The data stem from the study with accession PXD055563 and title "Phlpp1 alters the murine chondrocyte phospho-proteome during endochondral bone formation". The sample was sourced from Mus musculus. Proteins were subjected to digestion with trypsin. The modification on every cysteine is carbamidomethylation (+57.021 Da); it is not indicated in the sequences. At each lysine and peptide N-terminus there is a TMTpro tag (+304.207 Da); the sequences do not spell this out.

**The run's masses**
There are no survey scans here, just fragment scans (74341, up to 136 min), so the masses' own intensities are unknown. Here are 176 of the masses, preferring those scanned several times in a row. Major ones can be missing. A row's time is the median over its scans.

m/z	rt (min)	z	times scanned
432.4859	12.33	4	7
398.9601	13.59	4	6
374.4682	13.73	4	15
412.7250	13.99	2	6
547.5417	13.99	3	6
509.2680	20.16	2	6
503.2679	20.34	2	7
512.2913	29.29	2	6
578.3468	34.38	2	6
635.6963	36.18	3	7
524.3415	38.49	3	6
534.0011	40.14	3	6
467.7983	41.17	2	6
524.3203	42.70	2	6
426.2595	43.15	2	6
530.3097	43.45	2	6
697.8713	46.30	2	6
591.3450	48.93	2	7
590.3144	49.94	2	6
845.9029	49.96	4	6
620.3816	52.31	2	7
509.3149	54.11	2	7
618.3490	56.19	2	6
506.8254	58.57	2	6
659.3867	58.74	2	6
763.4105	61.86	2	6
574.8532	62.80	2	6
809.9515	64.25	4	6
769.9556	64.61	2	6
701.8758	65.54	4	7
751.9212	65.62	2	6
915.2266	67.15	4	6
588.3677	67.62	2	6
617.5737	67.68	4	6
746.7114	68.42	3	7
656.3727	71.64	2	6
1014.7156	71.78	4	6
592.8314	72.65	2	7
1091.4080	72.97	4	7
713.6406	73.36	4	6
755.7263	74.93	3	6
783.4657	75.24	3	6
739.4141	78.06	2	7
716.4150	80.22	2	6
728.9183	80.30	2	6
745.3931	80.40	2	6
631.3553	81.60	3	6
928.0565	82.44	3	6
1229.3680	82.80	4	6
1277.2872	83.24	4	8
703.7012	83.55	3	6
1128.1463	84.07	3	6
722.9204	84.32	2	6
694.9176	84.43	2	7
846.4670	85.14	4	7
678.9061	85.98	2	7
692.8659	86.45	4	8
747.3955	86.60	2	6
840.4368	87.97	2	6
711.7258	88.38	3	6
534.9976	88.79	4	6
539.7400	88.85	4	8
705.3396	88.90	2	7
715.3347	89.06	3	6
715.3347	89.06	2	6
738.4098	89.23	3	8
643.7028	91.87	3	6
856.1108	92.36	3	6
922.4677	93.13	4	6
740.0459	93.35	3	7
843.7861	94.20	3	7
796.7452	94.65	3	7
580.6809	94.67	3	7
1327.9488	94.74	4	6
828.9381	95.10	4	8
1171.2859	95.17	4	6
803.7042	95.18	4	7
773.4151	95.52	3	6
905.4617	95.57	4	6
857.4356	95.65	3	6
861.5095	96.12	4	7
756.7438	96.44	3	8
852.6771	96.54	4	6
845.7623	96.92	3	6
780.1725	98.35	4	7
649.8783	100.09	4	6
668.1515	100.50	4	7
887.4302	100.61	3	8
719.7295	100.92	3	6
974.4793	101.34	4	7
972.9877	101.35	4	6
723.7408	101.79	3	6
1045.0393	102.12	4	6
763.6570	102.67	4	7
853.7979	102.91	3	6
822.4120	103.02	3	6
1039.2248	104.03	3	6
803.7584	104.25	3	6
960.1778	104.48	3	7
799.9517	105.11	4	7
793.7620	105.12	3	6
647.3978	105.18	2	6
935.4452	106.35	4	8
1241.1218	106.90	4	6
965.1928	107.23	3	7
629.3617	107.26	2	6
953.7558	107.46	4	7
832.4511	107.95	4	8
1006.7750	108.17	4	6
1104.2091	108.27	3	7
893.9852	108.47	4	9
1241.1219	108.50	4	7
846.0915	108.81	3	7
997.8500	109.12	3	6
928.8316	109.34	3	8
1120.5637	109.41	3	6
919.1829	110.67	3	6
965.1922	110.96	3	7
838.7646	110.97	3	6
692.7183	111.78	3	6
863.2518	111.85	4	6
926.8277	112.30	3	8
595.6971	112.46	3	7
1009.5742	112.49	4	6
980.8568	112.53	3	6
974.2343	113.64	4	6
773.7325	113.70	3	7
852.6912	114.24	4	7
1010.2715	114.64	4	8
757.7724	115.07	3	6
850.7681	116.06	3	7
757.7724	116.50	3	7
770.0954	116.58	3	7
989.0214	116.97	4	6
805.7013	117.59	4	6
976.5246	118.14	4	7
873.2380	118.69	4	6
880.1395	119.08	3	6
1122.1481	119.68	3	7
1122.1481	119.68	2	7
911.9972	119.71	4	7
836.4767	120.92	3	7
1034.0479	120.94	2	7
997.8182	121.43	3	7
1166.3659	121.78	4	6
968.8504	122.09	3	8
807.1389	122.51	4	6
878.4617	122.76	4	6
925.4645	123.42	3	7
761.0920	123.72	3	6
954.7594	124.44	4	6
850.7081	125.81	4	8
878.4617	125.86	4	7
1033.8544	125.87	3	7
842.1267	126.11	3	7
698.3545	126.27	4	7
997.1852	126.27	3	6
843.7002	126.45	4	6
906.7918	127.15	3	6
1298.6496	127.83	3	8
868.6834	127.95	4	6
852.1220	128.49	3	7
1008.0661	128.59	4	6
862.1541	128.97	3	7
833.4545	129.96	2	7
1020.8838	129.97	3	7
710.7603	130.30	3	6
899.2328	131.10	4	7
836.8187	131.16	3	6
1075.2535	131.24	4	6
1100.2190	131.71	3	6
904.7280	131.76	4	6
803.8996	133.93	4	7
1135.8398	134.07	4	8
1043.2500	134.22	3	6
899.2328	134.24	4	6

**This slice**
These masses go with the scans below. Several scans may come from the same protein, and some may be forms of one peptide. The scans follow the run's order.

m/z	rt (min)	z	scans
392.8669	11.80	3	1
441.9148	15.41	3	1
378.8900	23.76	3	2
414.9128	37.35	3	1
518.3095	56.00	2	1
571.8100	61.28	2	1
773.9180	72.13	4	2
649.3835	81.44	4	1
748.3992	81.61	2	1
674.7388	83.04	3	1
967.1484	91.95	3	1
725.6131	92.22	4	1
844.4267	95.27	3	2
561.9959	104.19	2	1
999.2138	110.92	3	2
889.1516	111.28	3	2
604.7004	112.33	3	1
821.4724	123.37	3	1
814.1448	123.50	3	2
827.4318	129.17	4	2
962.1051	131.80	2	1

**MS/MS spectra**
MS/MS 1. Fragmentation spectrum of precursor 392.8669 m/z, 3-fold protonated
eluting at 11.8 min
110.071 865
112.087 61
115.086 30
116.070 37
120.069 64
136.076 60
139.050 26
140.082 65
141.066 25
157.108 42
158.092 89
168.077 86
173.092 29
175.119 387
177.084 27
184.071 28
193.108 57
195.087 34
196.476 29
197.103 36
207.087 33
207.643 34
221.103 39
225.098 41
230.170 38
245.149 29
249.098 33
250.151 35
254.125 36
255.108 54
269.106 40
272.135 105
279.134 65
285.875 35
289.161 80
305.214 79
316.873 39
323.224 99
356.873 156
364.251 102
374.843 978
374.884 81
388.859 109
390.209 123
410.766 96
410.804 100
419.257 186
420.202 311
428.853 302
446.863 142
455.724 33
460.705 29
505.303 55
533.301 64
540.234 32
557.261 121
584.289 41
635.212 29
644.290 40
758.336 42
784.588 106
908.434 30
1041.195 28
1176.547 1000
Candidate: NNSHMNR (confidence 99%)
Assignments: 110.07: immonium H, 112.09: immonium R-NH3, 157.11: y1-H2O, 158.09: y1-NH3, 175.12: y1, 272.14: y2-NH3, 279.13: y4(2+), 289.16: y2, 305.21: cleaved tag, 419.26: b1, 420.20: y3, 505.30: a2, 533.30: b2, 540.23: y4-NH3, 557.26: y4, 644.29: y5, 758.34: y6

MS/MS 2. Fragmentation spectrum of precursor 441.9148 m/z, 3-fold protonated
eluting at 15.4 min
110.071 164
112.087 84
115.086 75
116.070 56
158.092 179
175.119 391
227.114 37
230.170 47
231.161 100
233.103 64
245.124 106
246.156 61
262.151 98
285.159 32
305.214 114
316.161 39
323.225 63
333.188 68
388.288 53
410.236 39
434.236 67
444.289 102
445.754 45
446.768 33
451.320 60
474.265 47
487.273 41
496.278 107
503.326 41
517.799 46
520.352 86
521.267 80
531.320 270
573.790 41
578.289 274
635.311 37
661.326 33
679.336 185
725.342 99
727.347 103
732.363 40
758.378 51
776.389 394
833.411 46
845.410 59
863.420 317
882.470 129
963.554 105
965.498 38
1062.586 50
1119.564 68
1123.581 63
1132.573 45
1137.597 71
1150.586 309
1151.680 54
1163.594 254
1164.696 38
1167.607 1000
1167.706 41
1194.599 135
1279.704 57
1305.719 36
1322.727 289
Candidate: RSPTGSTASR (confidence 99%)
Assignments: 112.09: immonium R-NH3, 158.09: y1-NH3, 175.12: y1, 231.16: b1(2+), 245.12: y2-NH3, 262.15: y2, 305.21: cleaved tag, 316.16: y3-NH3, 333.19: y3, 434.24: y4, 445.75: b6(2+), 487.27: b7-H2O(2+), 496.28: b7(2+), 520.35: a2, 521.27: y5, 531.32: b2-NH3, 578.29: y6, 661.33: y7-H2O, 679.34: y7, 758.38: y8-H2O, 776.39: y8, 845.41: y9-H2O, 863.42: y9, 1062.59: b8

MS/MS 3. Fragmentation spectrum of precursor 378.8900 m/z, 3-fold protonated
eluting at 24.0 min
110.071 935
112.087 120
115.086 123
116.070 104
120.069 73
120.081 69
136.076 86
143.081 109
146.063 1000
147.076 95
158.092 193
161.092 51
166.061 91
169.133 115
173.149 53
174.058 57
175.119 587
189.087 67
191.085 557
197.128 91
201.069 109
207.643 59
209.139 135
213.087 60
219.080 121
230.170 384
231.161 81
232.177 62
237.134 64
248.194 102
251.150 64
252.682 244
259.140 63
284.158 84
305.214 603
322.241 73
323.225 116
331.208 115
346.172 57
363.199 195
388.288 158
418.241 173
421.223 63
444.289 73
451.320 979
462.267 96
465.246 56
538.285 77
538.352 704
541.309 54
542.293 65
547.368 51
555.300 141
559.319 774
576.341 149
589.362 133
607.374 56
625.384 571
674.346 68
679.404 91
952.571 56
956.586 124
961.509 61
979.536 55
Candidate: RDPVSTR (confidence 90%)
Assignments: 112.09: immonium R-NH3, 158.09: y1-NH3, 175.12: y1, 231.16: b1(2+), 259.14: y2-NH3, 305.21: cleaved tag, 346.17: y3-NH3, 363.20: y3, 462.27: y4, 541.31: y5-H2O, 542.29: y5-NH3, 559.32: y5, 576.34: b2, 674.35: y6

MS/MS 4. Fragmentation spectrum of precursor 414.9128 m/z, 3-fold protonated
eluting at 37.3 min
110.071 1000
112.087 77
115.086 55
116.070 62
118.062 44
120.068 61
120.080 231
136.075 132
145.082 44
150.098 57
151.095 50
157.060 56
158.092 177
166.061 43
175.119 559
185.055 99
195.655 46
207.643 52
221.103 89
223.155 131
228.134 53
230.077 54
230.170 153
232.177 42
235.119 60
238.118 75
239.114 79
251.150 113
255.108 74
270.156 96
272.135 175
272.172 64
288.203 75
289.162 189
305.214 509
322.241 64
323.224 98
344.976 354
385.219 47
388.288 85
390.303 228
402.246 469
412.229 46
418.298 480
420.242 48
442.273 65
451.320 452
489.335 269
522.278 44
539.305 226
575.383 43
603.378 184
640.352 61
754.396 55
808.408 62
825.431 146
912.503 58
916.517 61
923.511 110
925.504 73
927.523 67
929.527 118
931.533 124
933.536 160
Candidate: IANTHLNR (confidence 99%)
Assignments: 110.07: immonium H, 112.09: immonium R-NH3, 158.09: y1-NH3, 175.12: y1, 221.10: internal TH-H2O, 223.16: internal HL-CO, 228.13: internal LN, 239.11: internal TH, 251.15: internal HL, 270.16: y4(2+), 272.14: y2-NH3, 289.16: y2, 305.21: cleaved tag, 385.22: y3-NH3, 390.30: a1, 402.25: y3, 418.30: b1, 489.34: b2, 522.28: y4-NH3, 539.31: y4, 575.38: a3, 603.38: b3, 640.35: y5, 754.40: y6, 808.41: y7-NH3, 825.43: y7

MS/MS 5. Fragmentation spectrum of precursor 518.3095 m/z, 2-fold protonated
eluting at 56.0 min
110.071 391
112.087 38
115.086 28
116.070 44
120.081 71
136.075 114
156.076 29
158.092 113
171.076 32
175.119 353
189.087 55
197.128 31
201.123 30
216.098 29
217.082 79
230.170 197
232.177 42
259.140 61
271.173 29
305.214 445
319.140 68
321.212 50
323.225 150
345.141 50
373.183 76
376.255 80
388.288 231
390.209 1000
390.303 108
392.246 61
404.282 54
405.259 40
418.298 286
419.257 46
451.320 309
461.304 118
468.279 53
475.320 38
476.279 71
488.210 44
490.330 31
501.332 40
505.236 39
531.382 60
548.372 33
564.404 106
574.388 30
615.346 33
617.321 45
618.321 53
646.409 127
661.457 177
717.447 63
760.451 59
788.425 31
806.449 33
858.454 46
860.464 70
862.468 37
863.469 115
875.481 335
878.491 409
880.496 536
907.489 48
Candidate: LLDGGTR (confidence 95%)
Assignments: 112.09: immonium R-NH3, 158.09: y1-NH3, 175.12: y1, 216.10: internal GGT, 259.14: y2-NH3, 305.21: cleaved tag, 373.18: y4-NH3, 390.21: y4, 390.30: a1, 418.30: b1, 488.21: y5-NH3, 505.24: y5, 531.38: b2, 618.32: y6, 646.41: b3, 760.45: b5

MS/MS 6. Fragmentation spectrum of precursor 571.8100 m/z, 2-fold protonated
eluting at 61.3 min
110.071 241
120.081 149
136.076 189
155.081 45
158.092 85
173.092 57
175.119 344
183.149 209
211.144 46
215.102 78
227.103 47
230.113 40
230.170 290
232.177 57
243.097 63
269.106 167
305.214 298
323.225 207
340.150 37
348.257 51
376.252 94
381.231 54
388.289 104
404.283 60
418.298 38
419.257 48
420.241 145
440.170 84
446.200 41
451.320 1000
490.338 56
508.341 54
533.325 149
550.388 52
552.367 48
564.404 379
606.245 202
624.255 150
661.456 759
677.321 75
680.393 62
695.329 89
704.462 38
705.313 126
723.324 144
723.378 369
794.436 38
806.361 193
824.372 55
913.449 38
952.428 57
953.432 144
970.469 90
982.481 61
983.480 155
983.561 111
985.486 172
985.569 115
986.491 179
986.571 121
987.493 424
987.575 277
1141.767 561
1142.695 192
Candidate: DLFNSSR (confidence 90%)
Assignments: 120.08: immonium F, 158.09: y1-NH3, 175.12: y1, 305.21: cleaved tag, 420.24: b1, 446.20: y4-NH3, 533.33: b2, 680.39: b3, 723.38: y6, 794.44: b4

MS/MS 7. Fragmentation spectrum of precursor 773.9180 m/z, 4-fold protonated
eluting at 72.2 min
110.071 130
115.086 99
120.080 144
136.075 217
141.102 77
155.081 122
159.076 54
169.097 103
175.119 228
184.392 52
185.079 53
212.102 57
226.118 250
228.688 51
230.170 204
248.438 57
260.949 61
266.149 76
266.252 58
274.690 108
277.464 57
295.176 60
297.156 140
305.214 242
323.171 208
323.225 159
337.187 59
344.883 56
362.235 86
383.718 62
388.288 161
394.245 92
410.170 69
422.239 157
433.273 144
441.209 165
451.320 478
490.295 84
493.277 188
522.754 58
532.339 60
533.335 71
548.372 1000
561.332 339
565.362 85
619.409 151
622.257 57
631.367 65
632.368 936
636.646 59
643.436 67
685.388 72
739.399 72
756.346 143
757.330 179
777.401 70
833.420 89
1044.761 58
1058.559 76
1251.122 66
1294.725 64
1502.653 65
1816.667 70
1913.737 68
Candidate: QGAAPQAEN(+0.98)GPAPGPAVAPSVATEAPK (confidence 80%) or QGAAPQ(+0.98)AENGPAPGPAVAPSVATEAPK (confidence 10%)
Assignments for the leading candidate: 226.12: internal GPA, 266.15: internal PAP, 274.69: y2(2+), 297.16: internal APQ, 305.21: cleaved tag, 323.17: internal GPAP, 422.24: internal PGPAV, 433.27: b1, 451.32: y1, 490.30: b2, 493.28: internal PGPAVA, 533.34: a3, 548.37: y2, 561.33: b3, 619.41: y3, 632.37: b4

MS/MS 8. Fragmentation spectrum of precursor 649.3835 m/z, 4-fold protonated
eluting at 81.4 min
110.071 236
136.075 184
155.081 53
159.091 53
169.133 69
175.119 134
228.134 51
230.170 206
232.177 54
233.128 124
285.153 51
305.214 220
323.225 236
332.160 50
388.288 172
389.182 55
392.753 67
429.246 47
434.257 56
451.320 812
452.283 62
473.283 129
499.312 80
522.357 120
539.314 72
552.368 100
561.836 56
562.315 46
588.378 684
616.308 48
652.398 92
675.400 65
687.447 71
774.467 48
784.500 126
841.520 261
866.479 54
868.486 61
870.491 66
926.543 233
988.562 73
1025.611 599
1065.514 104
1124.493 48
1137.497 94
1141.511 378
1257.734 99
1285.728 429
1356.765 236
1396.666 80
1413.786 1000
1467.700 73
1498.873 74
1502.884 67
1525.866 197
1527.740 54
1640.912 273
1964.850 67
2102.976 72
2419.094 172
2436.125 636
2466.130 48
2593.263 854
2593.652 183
Candidate: no confident match

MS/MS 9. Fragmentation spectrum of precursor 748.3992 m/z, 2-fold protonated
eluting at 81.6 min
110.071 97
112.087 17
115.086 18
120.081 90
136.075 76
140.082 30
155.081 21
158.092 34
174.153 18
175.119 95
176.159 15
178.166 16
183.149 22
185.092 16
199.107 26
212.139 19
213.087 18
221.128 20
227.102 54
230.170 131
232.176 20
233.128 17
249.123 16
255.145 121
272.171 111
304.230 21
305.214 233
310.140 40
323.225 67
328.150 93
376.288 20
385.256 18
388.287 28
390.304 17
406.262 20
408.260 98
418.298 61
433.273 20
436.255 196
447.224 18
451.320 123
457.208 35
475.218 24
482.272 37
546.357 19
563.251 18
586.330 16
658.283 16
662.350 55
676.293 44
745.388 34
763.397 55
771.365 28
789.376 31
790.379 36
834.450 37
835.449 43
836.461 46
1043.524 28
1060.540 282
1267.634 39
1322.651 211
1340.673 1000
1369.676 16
Candidate: MPETFSNLPR (confidence 99%)
Assignments: 112.09: immonium R-NH3, 120.08: immonium F, 158.09: y1-NH3, 175.12: y1, 255.15: y2-NH3, 272.17: y2, 305.21: cleaved tag, 310.14: internal PET-H2O, 328.15: internal PET, 385.26: y3, 408.26: a1, 436.26: b1, 475.22: internal PETF, 482.27: y4-NH3, 586.33: y5, 662.35: b3, 676.29: internal PETFSN, 745.39: b4-H2O, 763.40: b4, 834.45: y7, 1043.52: y9-NH3, 1060.54: y9

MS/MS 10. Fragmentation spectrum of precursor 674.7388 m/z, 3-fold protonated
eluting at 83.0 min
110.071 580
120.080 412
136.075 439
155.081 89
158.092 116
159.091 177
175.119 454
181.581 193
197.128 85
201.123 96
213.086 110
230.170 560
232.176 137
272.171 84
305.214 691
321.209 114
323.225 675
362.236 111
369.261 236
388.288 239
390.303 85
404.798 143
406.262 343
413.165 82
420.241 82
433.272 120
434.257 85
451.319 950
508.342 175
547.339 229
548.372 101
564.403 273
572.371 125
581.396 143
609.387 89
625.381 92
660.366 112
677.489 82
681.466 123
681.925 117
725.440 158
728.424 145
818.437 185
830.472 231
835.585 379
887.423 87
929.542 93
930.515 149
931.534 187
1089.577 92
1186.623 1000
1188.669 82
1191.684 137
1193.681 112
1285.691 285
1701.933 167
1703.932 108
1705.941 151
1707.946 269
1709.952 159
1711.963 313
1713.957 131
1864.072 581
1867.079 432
Candidate: KVPCVGLSIGVER (confidence 99%)
Assignments: 158.09: y1-NH3, 175.12: y1, 305.21: cleaved tag, 369.26: b1(2+), 547.34: b4(2+), 625.38: b6(2+), 660.37: y6, 681.93: b7(2+), 725.44: b8(2+), 830.47: y8, 929.54: y9, 1089.58: y10, 1186.62: y11, 1285.69: y12

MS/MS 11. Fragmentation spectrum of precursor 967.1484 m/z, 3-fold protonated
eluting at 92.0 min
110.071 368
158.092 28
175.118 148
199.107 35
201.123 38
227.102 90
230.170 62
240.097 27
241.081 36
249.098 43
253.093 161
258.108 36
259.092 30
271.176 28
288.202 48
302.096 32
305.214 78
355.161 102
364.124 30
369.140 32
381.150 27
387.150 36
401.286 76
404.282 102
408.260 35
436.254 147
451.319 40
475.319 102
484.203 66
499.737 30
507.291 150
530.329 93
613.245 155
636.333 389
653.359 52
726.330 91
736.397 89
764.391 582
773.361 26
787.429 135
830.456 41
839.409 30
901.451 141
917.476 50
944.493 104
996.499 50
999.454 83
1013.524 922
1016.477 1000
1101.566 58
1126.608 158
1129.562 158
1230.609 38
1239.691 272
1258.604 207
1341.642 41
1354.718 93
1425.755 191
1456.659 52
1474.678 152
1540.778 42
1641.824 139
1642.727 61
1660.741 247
Candidate: MAEQHDLETDADLLPEQEEIIR (confidence 99%)
Assignments: 110.07: immonium H, 158.09: y1-NH3, 175.12: y1, 199.11: internal PE-CO, 227.10: internal PE, 240.10: internal EQ-H2O, 241.08: internal EE-H2O, 253.09: internal HD, 258.11: internal EQ, 259.09: internal EE, 271.18: y2-NH3, 288.20: y2, 302.10: internal DAD, 305.21: cleaved tag, 355.16: internal PEQ, 369.14: internal EQE-H2O, 381.15: internal QHD, 387.15: internal EQE, 401.29: y3, 408.26: a1, 436.25: b1, 484.20: internal PEQE, 499.74: b6-H2O(2+), 507.29: b2, 530.33: y4, 613.25: internal PEQEE, 636.33: b3, 726.33: internal PEQEEI, 736.40: a4, 764.39: b4, 773.36: b11(2+), 787.43: y6, 901.45: b5, 996.50: y8-NH3, 999.45: b6-NH3, 1013.52: y8, 1016.48: b6, 1101.57: a7, 1126.61: y9, 1129.56: b7, 1230.61: a8, 1239.69: y10, 1258.60: b8, 1341.64: b9-H2O, 1354.72: y11, 1425.76: y12, 1456.66: b10-H2O, 1474.68: b10, 1540.78: y13, 1641.82: y14, 1642.73: b12-H2O, 1660.74: b12

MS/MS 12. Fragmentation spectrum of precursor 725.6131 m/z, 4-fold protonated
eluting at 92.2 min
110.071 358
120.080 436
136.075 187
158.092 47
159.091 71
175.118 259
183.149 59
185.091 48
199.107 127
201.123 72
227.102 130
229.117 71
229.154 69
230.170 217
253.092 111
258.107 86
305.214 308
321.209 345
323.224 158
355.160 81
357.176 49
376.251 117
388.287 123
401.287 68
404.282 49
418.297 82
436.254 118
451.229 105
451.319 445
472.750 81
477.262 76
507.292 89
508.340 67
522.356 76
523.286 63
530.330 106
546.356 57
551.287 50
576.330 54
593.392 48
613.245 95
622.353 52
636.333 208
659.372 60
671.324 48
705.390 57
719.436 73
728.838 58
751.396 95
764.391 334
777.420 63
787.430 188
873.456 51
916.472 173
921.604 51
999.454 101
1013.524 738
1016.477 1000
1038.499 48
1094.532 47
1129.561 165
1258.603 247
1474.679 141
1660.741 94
Same neutral mass as scan 11, in a different charge state and at about the same time. Shared peaks include that scan's b8, b10, b12, y1, y3, y4, y6 and y8.
Candidate: MAEQHDLETDADLLPEQEEIIR (confidence 99%)
Assignments: 110.07: immonium H, 158.09: y1-NH3, 175.12: y1, 199.11: internal PE-CO, 201.12: internal DL-CO, 227.10: internal PE, 229.12: internal DL, 253.09: internal HD, 258.11: internal EQ, 305.21: cleaved tag, 355.16: internal PEQ, 401.29: y3, 436.25: b1, 451.23: b5(2+), 507.29: b2, 530.33: y4, 613.25: internal PEQEE, 636.33: b3, 659.37: y5, 671.32: b9-H2O(2+), 728.84: b10-H2O(2+), 764.39: b4, 787.43: y6, 916.47: y7, 999.45: b6-NH3, 1013.52: y8, 1016.48: b6, 1129.56: b7, 1258.60: b8, 1474.68: b10, 1660.74: b12

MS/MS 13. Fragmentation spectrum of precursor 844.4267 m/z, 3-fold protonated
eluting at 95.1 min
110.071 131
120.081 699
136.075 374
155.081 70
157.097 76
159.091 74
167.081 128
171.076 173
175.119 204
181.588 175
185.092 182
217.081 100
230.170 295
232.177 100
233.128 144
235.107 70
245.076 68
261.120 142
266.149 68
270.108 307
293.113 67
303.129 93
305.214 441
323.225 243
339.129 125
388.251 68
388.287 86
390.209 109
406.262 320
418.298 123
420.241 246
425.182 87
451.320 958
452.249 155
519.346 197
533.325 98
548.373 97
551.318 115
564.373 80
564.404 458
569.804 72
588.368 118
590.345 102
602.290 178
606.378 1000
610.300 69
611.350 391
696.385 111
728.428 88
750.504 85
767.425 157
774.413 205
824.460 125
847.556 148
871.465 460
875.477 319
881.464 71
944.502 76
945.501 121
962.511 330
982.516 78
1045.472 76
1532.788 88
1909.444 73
Candidate: TLSPGDSFSTFDTPYCK (confidence 99%)
Assignments: 120.08: immonium F, 136.08: immonium Y, 155.08: internal PG, 157.10: internal SP-CO, 167.08: internal SP-H2O, 185.09: internal SP, 217.08: internal DT, 235.11: internal SF, 270.11: internal PGD, 305.21: cleaved tag, 406.26: b1, 451.32: y1, 519.35: b2, 588.37: b3-H2O, 606.38: b3, 611.35: y2, 774.41: y3, 871.47: y4, 875.48: b6, 944.50: b7-H2O, 962.51: b7

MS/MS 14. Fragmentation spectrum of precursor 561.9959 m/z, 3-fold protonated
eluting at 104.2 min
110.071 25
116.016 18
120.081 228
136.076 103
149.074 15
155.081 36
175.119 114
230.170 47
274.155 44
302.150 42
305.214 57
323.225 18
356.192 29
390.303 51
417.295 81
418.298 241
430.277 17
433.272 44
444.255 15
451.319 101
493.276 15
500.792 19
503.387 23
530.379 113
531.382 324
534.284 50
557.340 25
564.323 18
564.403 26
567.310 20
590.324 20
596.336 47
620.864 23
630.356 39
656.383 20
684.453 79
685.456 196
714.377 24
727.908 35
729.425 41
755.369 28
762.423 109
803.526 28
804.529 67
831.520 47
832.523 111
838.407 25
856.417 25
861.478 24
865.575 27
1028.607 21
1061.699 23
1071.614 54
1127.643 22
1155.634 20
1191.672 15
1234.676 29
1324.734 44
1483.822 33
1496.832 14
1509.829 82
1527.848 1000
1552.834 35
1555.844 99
Candidate: not identified

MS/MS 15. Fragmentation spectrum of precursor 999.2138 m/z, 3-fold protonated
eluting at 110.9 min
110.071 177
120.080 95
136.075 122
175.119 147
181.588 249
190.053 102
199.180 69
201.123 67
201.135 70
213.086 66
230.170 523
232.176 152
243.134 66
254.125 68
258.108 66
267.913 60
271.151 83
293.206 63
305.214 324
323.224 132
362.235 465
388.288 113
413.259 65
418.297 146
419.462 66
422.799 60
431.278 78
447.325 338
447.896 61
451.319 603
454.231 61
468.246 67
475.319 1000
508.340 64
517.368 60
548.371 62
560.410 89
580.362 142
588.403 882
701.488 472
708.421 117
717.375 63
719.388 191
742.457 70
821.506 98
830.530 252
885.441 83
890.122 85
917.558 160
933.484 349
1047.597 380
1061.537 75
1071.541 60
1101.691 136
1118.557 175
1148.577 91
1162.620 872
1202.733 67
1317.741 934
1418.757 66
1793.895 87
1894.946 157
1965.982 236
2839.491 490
Candidate: GLLIESLATMETDNRPELQEK (confidence 99%)
Assignments: 201.12: internal SL, 243.13: internal IE, 258.11: internal QE, 271.15: internal NR, 305.21: cleaved tag, 362.24: b1, 447.33: a2, 451.32: y1, 468.25: internal PELQ, 475.32: b2, 560.41: a3, 580.36: y2, 588.40: b3, 701.49: b4, 708.42: y3, 821.51: y4, 830.53: b5, 917.56: b6, 1047.60: y6, 1101.69: b8, 1202.73: b9, 1317.74: y8, 1793.90: y12, 1894.95: y13, 1965.98: y14

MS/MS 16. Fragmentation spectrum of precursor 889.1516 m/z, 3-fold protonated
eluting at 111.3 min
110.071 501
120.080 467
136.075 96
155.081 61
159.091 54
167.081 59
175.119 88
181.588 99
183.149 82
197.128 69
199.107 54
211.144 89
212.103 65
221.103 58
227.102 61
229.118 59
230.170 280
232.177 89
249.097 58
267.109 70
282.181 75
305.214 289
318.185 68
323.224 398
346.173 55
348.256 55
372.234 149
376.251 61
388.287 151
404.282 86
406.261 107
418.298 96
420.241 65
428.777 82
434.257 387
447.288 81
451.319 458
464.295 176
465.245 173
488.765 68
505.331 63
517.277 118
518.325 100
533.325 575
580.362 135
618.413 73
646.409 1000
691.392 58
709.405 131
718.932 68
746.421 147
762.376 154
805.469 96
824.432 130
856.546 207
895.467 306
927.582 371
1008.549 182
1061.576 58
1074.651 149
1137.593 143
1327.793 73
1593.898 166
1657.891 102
Candidate: EVLPLAFLGM(+15.99)HEIADEEK (confidence 99%)
Assignments: 110.07: immonium H, 120.08: immonium F, 183.15: internal LP-CO, 211.14: internal LP, 249.10: internal HE-H2O, 267.11: internal HE, 282.18: internal PLA, 305.21: cleaved tag, 406.26: a1, 434.26: b1, 451.32: y1, 505.33: a2, 533.33: b2, 580.36: y2, 618.41: a3, 646.41: b3, 691.39: y3-H2O, 709.41: y3, 824.43: y4, 856.55: b5, 895.47: y5, 927.58: b6, 1008.55: y6, 1074.65: b7, 1137.59: y7, 1327.79: b10-CH4SO, 1593.90: b12-CH4SO, 1657.89: b12

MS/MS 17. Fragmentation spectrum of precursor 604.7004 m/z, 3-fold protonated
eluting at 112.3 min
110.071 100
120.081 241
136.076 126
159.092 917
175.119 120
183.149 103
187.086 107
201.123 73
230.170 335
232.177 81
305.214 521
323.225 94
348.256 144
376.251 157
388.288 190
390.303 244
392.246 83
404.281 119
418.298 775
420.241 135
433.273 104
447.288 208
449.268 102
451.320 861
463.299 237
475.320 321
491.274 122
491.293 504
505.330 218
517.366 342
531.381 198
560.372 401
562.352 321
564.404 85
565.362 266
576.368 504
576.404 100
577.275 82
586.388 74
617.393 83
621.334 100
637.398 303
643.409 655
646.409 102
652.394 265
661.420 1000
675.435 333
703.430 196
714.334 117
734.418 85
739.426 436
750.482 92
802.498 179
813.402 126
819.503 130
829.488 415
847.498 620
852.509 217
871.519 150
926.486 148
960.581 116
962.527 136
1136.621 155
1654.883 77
Candidate: AALTWILSSNK (confidence 99%)
Assignments: 159.09: immonium W, 201.12: internal LS, 305.21: cleaved tag, 348.26: a1, 376.25: b1, 447.29: b2, 451.32: y1, 560.37: b3, 565.36: y2, 643.41: b4-H2O, 652.39: y3, 661.42: b4, 739.43: y4, 819.50: a5, 829.49: b5-H2O, 847.50: b5, 852.51: y5, 960.58: b6

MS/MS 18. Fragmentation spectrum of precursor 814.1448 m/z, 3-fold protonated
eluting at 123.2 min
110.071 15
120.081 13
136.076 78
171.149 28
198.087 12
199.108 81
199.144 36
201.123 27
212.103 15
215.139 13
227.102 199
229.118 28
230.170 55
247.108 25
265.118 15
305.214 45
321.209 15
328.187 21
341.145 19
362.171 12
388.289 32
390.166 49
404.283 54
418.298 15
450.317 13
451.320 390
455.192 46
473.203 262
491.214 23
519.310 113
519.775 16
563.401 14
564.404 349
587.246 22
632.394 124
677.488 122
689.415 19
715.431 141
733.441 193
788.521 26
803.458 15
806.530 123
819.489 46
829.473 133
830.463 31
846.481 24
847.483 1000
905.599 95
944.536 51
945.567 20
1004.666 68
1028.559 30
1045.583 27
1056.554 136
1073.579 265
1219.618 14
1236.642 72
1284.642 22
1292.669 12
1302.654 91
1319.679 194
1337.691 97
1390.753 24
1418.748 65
Candidate: VDLTNPEYTVVVEIIK (confidence 99%)
Assignments: 136.08: immonium Y, 171.15: internal VV-CO, 199.11: internal PE-CO, 199.14: internal VV, 201.12: internal TV, 212.10: internal NP, 215.14: internal LT, 227.10: internal PE, 229.12: internal DL, 247.11: internal YT-H2O, 265.12: internal YT, 305.21: cleaved tag, 328.19: internal VVE, 341.15: internal NPE, 390.17: internal PEY, 404.28: b1, 451.32: y1, 491.21: internal PEYT, 519.31: b2, 564.40: y2, 632.39: b3, 677.49: y3, 715.43: b4-H2O, 733.44: b4, 788.52: y4-H2O, 806.53: y4, 819.49: a5, 829.47: b5-H2O, 830.46: b5-NH3, 847.48: b5, 905.60: y5, 944.54: b6, 1004.67: y6, 1045.58: a7, 1056.55: b7-NH3, 1073.58: b7, 1219.62: b8-NH3, 1236.64: b8, 1319.68: b9-H2O, 1337.69: b9, 1418.75: b10-H2O

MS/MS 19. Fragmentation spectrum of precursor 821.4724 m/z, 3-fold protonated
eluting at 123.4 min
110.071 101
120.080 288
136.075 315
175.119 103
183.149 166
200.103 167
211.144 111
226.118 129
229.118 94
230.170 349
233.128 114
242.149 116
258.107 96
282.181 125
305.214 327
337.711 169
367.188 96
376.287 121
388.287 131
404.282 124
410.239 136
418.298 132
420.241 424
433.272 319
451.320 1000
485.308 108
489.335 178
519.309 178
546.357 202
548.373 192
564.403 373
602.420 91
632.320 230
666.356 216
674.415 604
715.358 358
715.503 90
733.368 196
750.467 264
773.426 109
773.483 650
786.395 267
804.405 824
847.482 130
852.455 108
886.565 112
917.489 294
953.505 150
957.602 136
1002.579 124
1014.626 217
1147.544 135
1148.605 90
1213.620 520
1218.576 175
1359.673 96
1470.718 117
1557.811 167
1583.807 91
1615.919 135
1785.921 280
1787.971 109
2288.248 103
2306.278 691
Relative to scan 18, the neutral mass is about 21.98 Da heavier. Recurring here: scan 18's b1, b2, b5, y1 and y2. Moved by the same mass: scan 18's b9 to 1359.67.
Candidate: VDLTNPEYTVVVEIIK, carrying a sodium ion in place of a proton (+21.982 Da) at an undetermined site (confidence 90%)
Assignments: 136.08: immonium Y, 305.21: cleaved tag, 376.29: a1, 404.28: b1, 451.32: y1, 519.31: b2, 564.40: y2, 847.48: b5, 1359.67: b9, 1557.81: b11, 1615.92: y11, 1785.92: b13

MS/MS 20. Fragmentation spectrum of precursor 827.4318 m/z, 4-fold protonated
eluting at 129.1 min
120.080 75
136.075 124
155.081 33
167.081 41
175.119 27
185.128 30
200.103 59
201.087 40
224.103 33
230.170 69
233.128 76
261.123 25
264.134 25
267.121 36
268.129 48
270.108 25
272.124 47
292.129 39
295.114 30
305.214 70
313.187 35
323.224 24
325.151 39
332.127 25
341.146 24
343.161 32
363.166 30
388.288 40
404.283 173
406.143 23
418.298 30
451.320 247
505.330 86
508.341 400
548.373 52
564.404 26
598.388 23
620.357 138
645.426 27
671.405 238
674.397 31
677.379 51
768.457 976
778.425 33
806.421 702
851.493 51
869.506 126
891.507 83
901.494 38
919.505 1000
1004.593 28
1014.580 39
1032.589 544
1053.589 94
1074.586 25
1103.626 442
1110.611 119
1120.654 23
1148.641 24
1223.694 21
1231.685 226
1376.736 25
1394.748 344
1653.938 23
Candidate: VTN(+0.98)GELLAQYMAEAASELGPSTPYGK (confidence 99%)
Assignments: 136.08: immonium Y, 155.08: internal GP, 185.13: internal LA, 200.10: internal AQ, 201.09: internal AE, 233.13: internal PY-CO, 261.12: internal PY, 264.13: internal QY-CO, 272.12: internal AEA, 292.13: internal QY, 295.11: internal YM, 305.21: cleaved tag, 313.19: internal LAQ, 332.13: internal MAE, 343.16: internal AEAA, 363.17: internal AQY, 404.28: b1, 451.32: y1, 505.33: b2, 508.34: y2, 620.36: b3, 671.41: y3, 677.38: b4, 768.46: y4, 778.43: a5, 806.42: b5, 851.49: y5-H2O, 869.51: y5, 891.51: a6, 901.49: b6-H2O, 919.51: b6, 1004.59: a7, 1014.58: b7-H2O, 1032.59: b7, 1053.59: y7, 1103.63: b8, 1110.61: y8, 1223.69: y9, 1231.69: b9, 1376.74: b10-H2O, 1394.75: b10

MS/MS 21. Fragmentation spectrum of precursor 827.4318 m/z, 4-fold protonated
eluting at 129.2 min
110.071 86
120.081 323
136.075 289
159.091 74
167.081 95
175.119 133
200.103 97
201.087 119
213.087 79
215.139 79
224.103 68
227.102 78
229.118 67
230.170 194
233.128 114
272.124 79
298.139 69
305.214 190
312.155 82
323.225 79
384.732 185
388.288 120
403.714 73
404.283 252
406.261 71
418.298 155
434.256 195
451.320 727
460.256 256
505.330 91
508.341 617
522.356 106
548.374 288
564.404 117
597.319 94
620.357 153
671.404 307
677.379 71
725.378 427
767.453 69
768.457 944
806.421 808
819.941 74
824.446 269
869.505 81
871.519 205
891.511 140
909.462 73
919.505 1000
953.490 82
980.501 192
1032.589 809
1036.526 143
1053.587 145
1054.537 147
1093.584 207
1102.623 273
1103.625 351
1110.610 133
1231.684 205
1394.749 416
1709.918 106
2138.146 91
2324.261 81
The same precursor as scan 20 and at about the same time. The peaks in common include that scan's b10, y1, y2, y3, y4, y5, y7 and y8.
Candidate: VTN(+0.98)GELLAQYMAEAASELGPSTPYGK (confidence 99%)
Assignments: 136.08: immonium Y, 200.10: internal AQ, 201.09: internal AE, 272.12: internal AEA, 305.21: cleaved tag, 384.73: y4(2+), 404.28: b1, 451.32: y1, 505.33: b2, 508.34: y2, 620.36: b3, 671.40: y3, 677.38: b4, 768.46: y4, 806.42: b5, 869.51: y5, 891.51: a6, 919.51: b6, 1032.59: b7, 1053.59: y7, 1093.58: y8-NH3, 1103.63: b8, 1110.61: y8, 1231.68: b9, 1394.75: b10

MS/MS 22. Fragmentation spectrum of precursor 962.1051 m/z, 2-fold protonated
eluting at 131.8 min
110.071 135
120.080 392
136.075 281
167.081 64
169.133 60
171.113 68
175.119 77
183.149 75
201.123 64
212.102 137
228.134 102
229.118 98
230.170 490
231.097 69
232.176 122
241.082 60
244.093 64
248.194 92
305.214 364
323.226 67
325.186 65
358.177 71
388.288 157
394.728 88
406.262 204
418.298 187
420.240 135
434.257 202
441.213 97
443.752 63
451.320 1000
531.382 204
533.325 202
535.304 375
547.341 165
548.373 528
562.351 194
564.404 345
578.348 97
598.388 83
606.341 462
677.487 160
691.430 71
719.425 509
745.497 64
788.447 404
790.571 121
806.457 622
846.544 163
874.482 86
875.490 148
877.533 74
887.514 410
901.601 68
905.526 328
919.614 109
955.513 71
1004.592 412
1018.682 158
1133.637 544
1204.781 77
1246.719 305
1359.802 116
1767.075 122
Candidate: TEALSVVELLLK (confidence 99%)
Assignments: 201.12: internal LS, 229.12: internal VE, 305.21: cleaved tag, 406.26: b1, 451.32: y1, 535.30: b2, 564.40: y2, 578.35: a3, 606.34: b3, 677.49: y3, 691.43: a4, 719.43: b4, 788.45: b5-H2O, 790.57: y4, 806.46: b5, 877.53: a6, 887.51: b6-H2O, 901.60: y5-H2O, 905.53: b6, 919.61: y5, 1004.59: b7, 1018.68: y6, 1133.64: b8, 1204.78: y8, 1246.72: b9, 1359.80: b10

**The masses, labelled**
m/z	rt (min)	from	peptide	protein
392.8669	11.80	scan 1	NNSHMNR	Thumpd1
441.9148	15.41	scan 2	RSPTGSTASR	Clasp1
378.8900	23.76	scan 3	RDPVSTR	Ecpas
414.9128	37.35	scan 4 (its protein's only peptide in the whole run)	IANTHLNR	Kif23 (rests on one peptide)
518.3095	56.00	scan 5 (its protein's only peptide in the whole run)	LLDGGTR	Pop7 (rests on one peptide)
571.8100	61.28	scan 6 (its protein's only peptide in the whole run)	DLFNSSR	Nacc1 (rests on one peptide)
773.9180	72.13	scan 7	QGAAPQAEN(+0.98)GPAPGPAVAPSVATEAPK (uncertain)	Sart3
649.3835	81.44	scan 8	not assigned	-
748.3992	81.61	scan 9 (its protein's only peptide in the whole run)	MPETFSNLPR	Ndfip1 (rests on one peptide)
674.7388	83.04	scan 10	KVPCVGLSIGVER	Hars1
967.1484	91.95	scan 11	MAEQHDLETDADLLPEQEEIIR	Ecpas
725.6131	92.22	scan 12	MAEQHDLETDADLLPEQEEIIR	Ecpas
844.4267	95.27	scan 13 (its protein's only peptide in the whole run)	TLSPGDSFSTFDTPYCK	Nit2 (rests on one peptide)
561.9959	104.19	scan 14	not assigned	-
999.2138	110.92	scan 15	GLLIESLATMETDNRPELQEK	Ecpas
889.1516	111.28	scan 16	EVLPLAFLGM(+15.99)HEIADEEK	Ecpas
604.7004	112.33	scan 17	AALTWILSSNK	Lemd2
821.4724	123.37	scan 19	VDLTNPEYTVVVEIIK, carrying a sodium ion in place of a proton (+21.982 Da) at an undetermined site	Thumpd1
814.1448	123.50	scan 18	VDLTNPEYTVVVEIIK	Thumpd1
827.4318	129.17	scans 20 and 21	VTN(+0.98)GELLAQYMAEAASELGPSTPYGK	Sh3glb2
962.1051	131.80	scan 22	TEALSVVELLLK	Ecpas

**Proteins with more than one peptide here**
- Scans 1, 18 and 19: 2 peptides of THUMP domain-containing protein 1 (Thumpd1, Q99J36). These scans cover residues 204-210 and 230-245 of its 350 residues.
- Scans 3, 11, 12, 15, 16 and 22: 5 peptides of Proteasome adapter and scaffold protein ECM29 (Ecpas, Q6PDI5). These scans cover residues 321-327, 766-787, 1475-1492, 1780-1791 and 1808-1828 of its 1840 residues.